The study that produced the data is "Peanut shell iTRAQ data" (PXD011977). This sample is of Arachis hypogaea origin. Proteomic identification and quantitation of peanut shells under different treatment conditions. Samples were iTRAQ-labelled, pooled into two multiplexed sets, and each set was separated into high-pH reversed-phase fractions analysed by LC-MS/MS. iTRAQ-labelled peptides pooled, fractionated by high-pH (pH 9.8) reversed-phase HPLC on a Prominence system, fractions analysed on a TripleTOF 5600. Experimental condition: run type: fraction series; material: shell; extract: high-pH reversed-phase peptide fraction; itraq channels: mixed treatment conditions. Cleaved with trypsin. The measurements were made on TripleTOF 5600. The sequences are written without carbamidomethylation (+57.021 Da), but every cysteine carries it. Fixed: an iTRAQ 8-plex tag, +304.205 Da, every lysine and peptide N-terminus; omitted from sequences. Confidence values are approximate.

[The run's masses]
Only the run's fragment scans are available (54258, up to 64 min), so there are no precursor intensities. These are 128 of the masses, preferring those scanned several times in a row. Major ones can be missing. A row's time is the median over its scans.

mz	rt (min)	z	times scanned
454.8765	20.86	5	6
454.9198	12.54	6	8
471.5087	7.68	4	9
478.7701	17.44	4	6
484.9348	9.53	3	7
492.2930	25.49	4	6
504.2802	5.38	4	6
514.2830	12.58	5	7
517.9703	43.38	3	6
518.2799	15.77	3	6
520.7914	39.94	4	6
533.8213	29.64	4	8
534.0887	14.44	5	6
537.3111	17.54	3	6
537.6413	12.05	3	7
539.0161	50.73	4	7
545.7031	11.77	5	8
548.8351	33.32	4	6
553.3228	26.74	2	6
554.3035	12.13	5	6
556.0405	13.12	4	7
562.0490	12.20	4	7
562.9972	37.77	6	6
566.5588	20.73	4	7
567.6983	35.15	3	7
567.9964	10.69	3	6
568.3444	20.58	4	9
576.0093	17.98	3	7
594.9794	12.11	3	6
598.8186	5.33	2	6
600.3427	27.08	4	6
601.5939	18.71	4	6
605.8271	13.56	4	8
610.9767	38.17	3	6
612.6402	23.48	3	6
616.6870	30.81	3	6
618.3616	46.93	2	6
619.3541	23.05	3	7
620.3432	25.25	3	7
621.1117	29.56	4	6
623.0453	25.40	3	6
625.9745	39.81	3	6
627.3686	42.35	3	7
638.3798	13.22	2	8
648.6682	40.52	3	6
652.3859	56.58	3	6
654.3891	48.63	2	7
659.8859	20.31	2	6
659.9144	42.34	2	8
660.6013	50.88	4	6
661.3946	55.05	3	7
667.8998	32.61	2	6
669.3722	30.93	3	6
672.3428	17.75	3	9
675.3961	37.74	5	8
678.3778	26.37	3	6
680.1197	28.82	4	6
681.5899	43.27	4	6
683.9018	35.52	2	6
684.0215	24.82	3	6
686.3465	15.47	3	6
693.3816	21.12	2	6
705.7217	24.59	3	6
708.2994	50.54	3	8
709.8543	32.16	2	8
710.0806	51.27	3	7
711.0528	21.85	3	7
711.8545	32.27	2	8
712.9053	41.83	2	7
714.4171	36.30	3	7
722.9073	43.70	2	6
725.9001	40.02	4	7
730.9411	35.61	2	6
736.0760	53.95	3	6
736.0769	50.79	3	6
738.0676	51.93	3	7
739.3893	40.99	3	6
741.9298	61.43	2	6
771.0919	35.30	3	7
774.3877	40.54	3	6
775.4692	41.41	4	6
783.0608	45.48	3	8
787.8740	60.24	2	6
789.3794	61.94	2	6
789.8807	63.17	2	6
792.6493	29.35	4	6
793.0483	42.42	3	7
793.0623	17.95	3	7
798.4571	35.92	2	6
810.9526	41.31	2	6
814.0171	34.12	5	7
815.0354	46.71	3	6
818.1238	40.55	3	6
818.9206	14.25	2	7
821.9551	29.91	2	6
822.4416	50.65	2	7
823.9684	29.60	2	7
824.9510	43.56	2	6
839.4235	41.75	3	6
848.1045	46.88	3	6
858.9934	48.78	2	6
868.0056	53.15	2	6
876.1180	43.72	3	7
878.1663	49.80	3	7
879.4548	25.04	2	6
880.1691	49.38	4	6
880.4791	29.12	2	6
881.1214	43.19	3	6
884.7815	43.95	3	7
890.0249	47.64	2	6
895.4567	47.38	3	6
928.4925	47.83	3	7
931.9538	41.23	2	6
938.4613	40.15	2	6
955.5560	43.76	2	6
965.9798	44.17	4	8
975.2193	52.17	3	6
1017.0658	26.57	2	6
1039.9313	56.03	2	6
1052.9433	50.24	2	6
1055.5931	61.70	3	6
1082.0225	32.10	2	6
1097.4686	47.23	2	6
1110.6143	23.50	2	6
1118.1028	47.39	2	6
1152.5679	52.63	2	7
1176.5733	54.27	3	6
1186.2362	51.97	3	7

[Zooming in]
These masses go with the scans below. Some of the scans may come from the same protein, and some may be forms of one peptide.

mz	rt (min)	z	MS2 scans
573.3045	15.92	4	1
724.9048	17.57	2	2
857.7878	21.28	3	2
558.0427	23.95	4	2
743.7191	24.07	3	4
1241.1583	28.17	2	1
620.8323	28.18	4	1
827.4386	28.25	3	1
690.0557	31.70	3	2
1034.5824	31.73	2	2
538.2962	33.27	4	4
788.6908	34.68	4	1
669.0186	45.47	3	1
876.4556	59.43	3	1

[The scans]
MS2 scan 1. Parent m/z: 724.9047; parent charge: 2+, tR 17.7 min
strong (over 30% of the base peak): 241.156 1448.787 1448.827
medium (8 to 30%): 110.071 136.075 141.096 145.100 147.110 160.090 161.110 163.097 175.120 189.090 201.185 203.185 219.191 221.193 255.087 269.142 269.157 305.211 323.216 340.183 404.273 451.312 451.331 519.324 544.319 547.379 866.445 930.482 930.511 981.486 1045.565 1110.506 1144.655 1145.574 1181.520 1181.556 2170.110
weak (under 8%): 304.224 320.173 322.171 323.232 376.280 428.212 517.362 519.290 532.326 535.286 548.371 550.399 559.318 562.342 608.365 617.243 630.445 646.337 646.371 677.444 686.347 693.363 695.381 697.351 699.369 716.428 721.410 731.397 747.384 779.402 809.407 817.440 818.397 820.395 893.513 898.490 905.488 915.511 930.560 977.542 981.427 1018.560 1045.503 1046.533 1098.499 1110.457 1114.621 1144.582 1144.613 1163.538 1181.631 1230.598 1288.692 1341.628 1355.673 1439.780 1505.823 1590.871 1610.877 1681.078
ID: VDISADLQQR (60%)
Ions assigned: y1 (175.120); whole tag (305.211); a1 (376.280); b1 (404.273); y4 (544.319); b6 (905.488); y8 (930.511); b7 (1018.560)

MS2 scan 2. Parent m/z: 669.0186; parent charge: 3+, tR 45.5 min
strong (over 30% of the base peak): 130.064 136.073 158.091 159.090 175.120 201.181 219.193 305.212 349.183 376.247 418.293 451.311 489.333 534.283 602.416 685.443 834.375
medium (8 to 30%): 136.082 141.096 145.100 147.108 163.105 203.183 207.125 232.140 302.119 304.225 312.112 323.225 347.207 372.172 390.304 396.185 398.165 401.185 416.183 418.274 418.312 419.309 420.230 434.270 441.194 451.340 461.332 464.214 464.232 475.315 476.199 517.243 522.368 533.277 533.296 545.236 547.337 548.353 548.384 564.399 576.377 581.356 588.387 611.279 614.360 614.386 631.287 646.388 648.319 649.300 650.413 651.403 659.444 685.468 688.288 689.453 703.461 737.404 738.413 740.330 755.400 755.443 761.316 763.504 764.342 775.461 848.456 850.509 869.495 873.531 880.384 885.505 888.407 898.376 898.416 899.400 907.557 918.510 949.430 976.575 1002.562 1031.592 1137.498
ID: ALLTFGSIGTEFN[Deamidated]SSR (99%)
Ions assigned: y1-NH3 (158.091); y1 (175.120); whole tag (305.212); y3 (349.183); b1 (376.247); y8-NH3^2+ (441.194); a2 (461.332); y4 (464.214); b2 (489.333); b3 (602.416); y5 (611.279); b4-H2O (685.443); b4 (703.461); y6 (740.330); y8-H2O (880.384); y8 (898.376); b6 (907.557); b7-H2O (976.575); y11-H2O (1137.498)

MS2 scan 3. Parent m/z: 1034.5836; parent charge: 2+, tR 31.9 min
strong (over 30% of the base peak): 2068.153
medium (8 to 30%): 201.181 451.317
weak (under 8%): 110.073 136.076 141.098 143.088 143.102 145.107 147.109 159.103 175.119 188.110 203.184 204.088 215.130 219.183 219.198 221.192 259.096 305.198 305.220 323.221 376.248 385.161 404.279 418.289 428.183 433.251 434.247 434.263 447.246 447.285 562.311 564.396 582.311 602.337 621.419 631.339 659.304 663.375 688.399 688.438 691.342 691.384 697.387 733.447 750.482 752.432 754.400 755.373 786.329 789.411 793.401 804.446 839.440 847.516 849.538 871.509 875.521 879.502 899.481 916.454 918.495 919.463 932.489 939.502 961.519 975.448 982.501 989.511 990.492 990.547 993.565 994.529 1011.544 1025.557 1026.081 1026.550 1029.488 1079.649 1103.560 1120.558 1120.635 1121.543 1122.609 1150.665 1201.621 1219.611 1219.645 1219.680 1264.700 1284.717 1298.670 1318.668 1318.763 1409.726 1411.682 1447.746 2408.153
ID: EQELNAMVVEGIK (99%)
Ions assigned: b1 (434.263); y1 (451.317); b2 (562.311); y2 (564.396); y3 (621.419); y4-NH3 (733.447); b4 (804.446); y5 (849.538); b5 (918.495); a6 (961.519); b6 (989.511); p-H2O^2+ (1025.557); p-NH3^2+ (1026.081); y7 (1079.649); b7 (1120.558); y8 (1150.665); b8-H2O (1201.621); b8 (1219.645); y9 (1264.700); b10 (1447.746); p (2068.153)

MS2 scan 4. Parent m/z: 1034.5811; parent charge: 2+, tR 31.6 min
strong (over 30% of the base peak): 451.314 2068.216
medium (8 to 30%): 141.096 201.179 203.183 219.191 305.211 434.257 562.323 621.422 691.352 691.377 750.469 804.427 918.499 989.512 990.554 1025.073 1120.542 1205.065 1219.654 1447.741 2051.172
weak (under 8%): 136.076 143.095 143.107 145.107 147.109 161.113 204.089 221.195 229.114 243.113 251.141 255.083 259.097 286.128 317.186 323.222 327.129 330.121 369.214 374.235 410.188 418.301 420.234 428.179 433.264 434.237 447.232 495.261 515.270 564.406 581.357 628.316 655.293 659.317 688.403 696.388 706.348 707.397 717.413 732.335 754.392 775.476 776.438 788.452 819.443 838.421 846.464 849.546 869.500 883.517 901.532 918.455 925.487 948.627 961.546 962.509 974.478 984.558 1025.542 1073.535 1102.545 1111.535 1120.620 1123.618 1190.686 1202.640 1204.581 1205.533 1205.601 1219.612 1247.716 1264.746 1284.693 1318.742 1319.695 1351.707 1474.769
The same precursor as scan 3 and at about the same time. Shared peaks include scan 3's b5, b6, b7, b10, y1, y2, y3 and y5.
ID: EQELNAMVVEGIK (99%)
Ions assigned: whole tag (305.211); b1 (434.257); y1 (451.314); b2 (562.323); y2 (564.406); y3 (621.422); b3 (691.352); y4 (750.469); b4 (804.427); y5 (849.546); b5 (918.499); b6 (989.512); b7-H2O (1102.545); b7 (1120.542); b8 (1219.612); y9-NH3 (1247.716); y9 (1264.746); b10 (1447.741)

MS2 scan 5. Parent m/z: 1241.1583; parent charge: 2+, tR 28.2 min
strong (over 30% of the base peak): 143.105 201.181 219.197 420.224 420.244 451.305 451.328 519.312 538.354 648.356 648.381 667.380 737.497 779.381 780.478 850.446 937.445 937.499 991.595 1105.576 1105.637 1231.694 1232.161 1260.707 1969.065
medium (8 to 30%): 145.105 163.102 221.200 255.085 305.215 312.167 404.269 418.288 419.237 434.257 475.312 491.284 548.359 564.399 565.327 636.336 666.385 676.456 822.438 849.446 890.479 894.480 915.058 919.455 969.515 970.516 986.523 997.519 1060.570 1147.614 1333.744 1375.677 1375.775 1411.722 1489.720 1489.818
ID: DVEMASPILDNPNLESK isolated at M+1 (99%)
Ions assigned: whole tag (305.215); b1 (420.244); y1 (451.328); b2 (519.312); y2 (538.354); b3 (648.356); y3 (667.380); b4 (779.381); y4 (780.478); a5 (822.438); b5 (850.446); b6-H2O (919.455); b6 (937.445); y6 (991.595); y7 (1105.637); b8 (1147.614); p-NH3^2+ (1232.161); b9 (1260.707); y9 (1333.744)

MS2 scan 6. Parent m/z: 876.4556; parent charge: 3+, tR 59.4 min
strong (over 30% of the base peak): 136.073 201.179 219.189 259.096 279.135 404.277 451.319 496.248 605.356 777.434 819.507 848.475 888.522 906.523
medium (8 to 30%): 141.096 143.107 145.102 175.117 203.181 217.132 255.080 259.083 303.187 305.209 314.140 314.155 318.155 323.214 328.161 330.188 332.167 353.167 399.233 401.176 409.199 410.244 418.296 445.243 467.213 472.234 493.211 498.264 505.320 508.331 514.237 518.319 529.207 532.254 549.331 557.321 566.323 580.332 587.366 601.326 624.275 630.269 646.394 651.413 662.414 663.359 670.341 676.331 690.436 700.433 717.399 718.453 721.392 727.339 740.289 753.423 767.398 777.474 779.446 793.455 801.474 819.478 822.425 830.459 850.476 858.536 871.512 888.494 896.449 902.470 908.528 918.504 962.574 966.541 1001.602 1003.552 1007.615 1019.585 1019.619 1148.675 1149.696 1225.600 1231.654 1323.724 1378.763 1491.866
ID: VNSLTSIETELPFSYYSLPY (90%)
Ions assigned: Imm-Y (136.073); y2 (279.135); b1 (404.277); int. LPFS (445.243); b2 (518.319); b3 (605.356); b4-H2O (700.433); b4 (718.453); b5-H2O (801.474); b5 (819.478); b6-H2O (888.522); b6 (906.523); b7-H2O (1001.602); b7 (1019.619); b10 (1378.763)

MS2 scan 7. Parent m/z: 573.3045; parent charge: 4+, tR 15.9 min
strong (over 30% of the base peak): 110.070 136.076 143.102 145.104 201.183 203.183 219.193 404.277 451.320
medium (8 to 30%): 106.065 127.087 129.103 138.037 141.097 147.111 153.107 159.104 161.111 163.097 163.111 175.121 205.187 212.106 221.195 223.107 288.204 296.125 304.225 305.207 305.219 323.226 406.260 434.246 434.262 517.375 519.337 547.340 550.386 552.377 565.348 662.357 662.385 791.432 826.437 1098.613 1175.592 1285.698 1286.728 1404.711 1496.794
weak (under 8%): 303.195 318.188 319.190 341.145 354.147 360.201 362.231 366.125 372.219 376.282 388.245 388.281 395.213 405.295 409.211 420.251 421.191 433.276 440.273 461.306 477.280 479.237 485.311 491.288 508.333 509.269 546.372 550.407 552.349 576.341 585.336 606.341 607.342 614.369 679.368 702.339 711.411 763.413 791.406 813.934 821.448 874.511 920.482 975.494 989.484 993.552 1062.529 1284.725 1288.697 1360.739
ID: no reliable match

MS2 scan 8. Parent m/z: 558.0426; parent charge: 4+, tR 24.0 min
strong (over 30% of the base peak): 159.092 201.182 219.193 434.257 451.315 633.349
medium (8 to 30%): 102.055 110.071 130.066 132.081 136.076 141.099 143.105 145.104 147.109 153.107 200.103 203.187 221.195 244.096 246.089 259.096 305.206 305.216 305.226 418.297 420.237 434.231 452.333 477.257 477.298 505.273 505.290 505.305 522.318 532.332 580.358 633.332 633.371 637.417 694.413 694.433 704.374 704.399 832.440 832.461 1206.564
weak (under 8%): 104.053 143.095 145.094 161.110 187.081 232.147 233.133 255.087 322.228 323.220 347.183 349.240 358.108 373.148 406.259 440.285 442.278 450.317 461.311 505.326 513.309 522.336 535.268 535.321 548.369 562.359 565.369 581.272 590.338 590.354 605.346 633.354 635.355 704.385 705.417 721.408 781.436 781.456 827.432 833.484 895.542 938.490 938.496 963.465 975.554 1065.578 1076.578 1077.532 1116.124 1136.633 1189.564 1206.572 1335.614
ID: EAQAQMNEELSGWK (99%)
Ions assigned: Imm-E (102.055); Imm-M (104.053); Imm-W (159.092); a1 (406.259); b1 (434.257); y1 (451.315); a2 (477.298); b2 (505.290); a3 (605.346); b3 (633.349); y3 (694.413); b4 (704.385); y4 (781.456); b5 (832.440); b7 (1077.532); b8-NH3 (1189.564); b8 (1206.572); b9 (1335.614)

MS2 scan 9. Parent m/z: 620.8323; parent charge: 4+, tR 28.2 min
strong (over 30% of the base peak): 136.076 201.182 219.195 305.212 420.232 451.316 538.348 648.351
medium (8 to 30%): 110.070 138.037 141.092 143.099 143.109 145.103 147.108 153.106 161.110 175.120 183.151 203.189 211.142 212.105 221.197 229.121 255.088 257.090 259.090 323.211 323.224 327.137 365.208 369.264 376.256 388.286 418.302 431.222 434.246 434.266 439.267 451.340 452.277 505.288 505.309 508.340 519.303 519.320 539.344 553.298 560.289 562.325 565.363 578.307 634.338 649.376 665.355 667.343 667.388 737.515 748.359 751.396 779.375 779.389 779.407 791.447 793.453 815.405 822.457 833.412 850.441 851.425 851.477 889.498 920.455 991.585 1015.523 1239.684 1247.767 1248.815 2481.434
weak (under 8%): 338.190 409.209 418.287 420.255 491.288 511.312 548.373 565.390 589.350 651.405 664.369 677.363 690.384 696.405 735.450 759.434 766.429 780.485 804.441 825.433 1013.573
ID: DVEMASPILDNPNLESK (99%)
Ions assigned: whole tag (305.212); b1 (420.232); y1 (451.316); b2 (519.303); y2 (538.348); int. PILDN (553.298); b3 (648.351); y3-H2O (649.376); y3 (667.388); a4 (751.396); b4 (779.389); y4 (780.485); b5 (850.441); y13^2+ (851.477); y6 (991.585)

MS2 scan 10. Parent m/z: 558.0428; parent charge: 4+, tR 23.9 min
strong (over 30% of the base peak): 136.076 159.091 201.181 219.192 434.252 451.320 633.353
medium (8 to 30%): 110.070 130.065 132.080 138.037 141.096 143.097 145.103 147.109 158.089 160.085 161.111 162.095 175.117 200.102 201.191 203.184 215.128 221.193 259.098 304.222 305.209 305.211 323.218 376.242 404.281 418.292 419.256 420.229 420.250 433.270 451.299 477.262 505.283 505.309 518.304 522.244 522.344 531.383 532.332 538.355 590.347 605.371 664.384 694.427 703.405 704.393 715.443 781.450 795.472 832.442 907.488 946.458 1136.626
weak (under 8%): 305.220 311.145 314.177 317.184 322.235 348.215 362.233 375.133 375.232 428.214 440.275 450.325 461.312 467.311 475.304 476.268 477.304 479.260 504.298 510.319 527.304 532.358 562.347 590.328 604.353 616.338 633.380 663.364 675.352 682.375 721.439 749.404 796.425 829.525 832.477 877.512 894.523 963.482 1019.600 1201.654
Same precursor as scan 8 and at about the same time. Shared peaks include that scan's b1, b2, b3, b4, b5, y1, y3 and y4.
ID: EAQAQMNEELSGWK (99%)
Ions assigned: Imm-W (159.091); whole tag (305.211); int. MNE (375.133); b1 (434.252); y1 (451.320); a2 (477.304); b2 (505.283); b3 (633.353); y3 (694.427); b4 (704.393); y4 (781.450); b5 (832.442); y5-NH3 (877.512); y5 (894.523); b6-NH3 (946.458); b6 (963.482)

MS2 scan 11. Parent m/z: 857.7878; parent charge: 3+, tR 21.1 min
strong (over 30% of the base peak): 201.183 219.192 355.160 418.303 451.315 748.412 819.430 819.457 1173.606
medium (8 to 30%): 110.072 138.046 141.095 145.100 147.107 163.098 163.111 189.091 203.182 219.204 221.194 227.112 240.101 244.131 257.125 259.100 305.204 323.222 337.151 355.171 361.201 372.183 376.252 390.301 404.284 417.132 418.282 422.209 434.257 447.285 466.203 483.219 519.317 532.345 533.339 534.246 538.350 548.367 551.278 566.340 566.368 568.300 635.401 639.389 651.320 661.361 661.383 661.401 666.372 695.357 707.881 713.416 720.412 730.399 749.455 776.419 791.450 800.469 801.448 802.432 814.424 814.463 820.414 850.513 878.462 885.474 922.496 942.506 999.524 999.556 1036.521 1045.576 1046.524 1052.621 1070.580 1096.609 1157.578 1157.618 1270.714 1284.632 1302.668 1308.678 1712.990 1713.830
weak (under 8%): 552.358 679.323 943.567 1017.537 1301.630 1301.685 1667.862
ID: LNESAPEQQLSAGGATFDK (99%)
Ions assigned: int. AGGA (257.125); int. PEQ-H2O (337.151); int. PEQ (355.160); a1 (390.301); b1 (418.303); y1 (451.315); int. PEQQ (483.219); b2 (532.345); y2 (566.340); b3 (661.383); y3 (713.416); b4-H2O (730.399); b4 (748.412); b5-H2O (801.448); b5-NH3 (802.432); y4 (814.463); y13-H2O^2+ (819.430); b5 (819.457); y6 (942.506); y7 (999.556); y8 (1070.580); y9 (1157.618); b8 (1173.606); y10 (1270.714); b9-NH3 (1284.632); b9 (1301.685)

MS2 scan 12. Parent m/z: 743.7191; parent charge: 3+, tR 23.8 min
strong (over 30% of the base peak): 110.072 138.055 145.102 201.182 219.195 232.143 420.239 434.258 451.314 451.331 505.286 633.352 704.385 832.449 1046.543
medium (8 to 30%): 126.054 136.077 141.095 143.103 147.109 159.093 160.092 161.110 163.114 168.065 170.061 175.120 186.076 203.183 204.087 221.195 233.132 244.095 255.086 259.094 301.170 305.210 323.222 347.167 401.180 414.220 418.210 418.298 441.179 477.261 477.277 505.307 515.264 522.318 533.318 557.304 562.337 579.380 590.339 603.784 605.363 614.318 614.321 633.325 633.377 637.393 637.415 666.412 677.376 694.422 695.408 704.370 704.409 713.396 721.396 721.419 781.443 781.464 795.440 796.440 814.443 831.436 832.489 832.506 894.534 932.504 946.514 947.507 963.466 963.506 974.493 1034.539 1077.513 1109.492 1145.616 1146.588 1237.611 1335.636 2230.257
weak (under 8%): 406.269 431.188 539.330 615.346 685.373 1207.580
The same neutral mass as scan 8, in a different charge state and at about the same time. Shared peaks include scan 8's b3, b4, b5, b7, b9, y1, y3 and y4.
ID: EAQAQMNEELSGWK (99%)
Ions assigned: Imm-W (159.093); whole tag (305.210); b1 (434.258); y1 (451.314); b2 (505.286); a3 (605.363); b3-H2O (615.346); b3 (633.352); y2 (637.393); y3 (694.422); b4 (704.385); y4 (781.443); b5-H2O (814.443); b5 (832.449); y5 (894.534); b6 (963.506); b7 (1077.513); b9 (1335.636)

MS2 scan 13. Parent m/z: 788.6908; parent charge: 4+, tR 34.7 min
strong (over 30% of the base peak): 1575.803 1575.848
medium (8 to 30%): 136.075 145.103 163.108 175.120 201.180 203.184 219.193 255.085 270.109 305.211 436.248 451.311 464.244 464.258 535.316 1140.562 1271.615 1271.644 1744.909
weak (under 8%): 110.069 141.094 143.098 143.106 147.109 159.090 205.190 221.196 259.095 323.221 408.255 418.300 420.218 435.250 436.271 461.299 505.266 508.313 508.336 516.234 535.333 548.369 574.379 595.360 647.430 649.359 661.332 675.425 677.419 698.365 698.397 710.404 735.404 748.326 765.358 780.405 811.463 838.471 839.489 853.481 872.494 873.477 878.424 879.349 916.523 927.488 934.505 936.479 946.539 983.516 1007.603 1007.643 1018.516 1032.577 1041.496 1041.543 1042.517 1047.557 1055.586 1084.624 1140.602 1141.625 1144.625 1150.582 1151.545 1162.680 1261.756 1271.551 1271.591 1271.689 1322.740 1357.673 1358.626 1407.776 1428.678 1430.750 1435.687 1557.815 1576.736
ID: not identified
Several fragments fit a peptide of similar m/z: MVYIWDTTSR [z=2] - y1 (175.120); y4 (464.244); y6 (765.358); b4 (811.463); y8 (1041.496); y9 (1140.562)

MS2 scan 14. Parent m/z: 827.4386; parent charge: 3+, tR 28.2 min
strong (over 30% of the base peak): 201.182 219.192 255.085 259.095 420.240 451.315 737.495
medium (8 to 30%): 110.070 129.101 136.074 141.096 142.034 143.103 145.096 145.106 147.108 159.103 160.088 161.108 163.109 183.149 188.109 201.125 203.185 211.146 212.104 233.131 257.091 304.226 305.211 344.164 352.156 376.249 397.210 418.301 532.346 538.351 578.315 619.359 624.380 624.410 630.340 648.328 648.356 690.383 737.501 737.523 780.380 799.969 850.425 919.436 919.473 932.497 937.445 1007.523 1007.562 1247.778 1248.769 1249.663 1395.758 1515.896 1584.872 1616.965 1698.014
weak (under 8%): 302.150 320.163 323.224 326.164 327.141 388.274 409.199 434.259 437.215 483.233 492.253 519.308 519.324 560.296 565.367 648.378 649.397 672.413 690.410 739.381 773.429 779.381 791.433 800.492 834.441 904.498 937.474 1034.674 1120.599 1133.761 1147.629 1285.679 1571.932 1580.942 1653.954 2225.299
Same neutral mass as scan 9, in a different charge state and at about the same time. Shared peaks include that scan's b1, b2, b3, b4, b5, y1 and y2.
ID: DVEMASPILDNPNLESK (90%)
Ions assigned: whole tag (305.211); b1 (420.240); y1 (451.315); b2 (519.308); y2 (538.351); b3-H2O (630.340); b3 (648.356); b4 (779.381); b5 (850.425); b6-H2O (919.436); b6 (937.474)

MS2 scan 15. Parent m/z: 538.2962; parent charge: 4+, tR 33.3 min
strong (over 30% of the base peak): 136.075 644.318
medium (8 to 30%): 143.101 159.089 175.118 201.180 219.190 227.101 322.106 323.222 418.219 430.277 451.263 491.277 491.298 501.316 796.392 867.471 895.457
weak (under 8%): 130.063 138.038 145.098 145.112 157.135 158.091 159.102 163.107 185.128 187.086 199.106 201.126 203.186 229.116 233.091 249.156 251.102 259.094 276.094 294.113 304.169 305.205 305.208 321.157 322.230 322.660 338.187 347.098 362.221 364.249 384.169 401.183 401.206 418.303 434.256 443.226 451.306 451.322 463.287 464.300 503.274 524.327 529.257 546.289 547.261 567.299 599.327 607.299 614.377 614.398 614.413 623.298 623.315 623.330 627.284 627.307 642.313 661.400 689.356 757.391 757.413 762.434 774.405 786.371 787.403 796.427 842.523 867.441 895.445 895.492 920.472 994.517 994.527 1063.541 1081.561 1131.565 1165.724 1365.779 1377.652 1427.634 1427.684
ID: unidentified

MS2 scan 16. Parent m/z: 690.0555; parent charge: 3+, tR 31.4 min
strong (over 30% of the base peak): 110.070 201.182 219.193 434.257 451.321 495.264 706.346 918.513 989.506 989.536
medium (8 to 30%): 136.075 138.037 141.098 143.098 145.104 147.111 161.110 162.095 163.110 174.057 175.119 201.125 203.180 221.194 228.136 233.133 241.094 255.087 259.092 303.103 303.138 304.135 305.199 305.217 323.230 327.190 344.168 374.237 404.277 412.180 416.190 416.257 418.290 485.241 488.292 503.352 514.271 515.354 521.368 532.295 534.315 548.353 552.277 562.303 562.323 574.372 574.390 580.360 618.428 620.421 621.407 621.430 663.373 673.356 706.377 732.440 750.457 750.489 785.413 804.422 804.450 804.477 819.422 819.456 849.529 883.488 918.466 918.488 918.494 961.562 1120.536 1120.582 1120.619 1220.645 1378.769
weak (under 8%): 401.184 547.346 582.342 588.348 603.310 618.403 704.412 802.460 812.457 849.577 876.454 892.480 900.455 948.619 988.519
Same neutral mass as scan 4, at another charge and at about the same time. Recurring here: that scan's b1, b2, b5, b6, y1, y3, y4 and y5.
ID: EQELNAMVVEGIK (99%)
Ions assigned: whole tag (305.217); b1 (434.257); y1 (451.321); int. QELN (485.241); a2 (534.315); b2 (562.323); y3 (621.430); a3 (663.373); b3-H2O (673.356); y4 (750.457); b4 (804.450); y5 (849.529); b5-H2O (900.455); b5 (918.488); y6 (948.619); b6 (989.506); b7 (1120.582)

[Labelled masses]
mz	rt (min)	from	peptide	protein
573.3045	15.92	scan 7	unlabelled	-
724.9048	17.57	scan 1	VDISADLQQR (uncertain)	MBD domain-containing protein (A0A444ZYY7), if the peptide is right
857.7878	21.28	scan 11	LNESAPEQQLSAGGATFDK	MBD domain-containing protein (A0A444ZYY7)
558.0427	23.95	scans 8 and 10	EAQAQMNEELSGWK	Transmembrane 9 superfamily member (A0A445DZP6)
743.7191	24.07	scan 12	EAQAQMNEELSGWK	Transmembrane 9 superfamily member (A0A445DZP6)
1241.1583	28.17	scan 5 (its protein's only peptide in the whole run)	DVEMASPILDNPNLESK isolated at M+1	Macro domain-containing protein (A0A445AKG4) (rests on one peptide)
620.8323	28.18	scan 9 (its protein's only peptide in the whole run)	DVEMASPILDNPNLESK	Macro domain-containing protein (A0A445AKG4) (rests on one peptide)
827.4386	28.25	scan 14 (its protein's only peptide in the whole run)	DVEMASPILDNPNLESK	Macro domain-containing protein (A0A445AKG4) (rests on one peptide)
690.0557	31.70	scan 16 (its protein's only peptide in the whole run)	EQELNAMVVEGIK	Uncharacterized protein (A0A445DBY4) (rests on one peptide)
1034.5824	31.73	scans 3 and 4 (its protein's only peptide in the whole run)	EQELNAMVVEGIK	Uncharacterized protein (A0A445DBY4) (rests on one peptide)
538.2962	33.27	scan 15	unlabelled	-
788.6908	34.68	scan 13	unlabelled	-
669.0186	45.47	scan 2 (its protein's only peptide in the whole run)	ALLTFGSIGTEFN[Deamidated]SSR	GBF-interacting protein 1 N-terminal domain-containing protein (A0A6B9V6C6) (rests on one peptide)
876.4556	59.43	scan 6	VNSLTSIETELPFSYYSLPY	Transmembrane 9 superfamily member (A0A445DZP6)

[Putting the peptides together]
- Scans 6, 8, 10 and 12: 2 peptides of Transmembrane 9 superfamily member (Ahy_A03g015095, A0A445DZP6). These scans cover residues 114-133 and 397-410 of its 725 residues.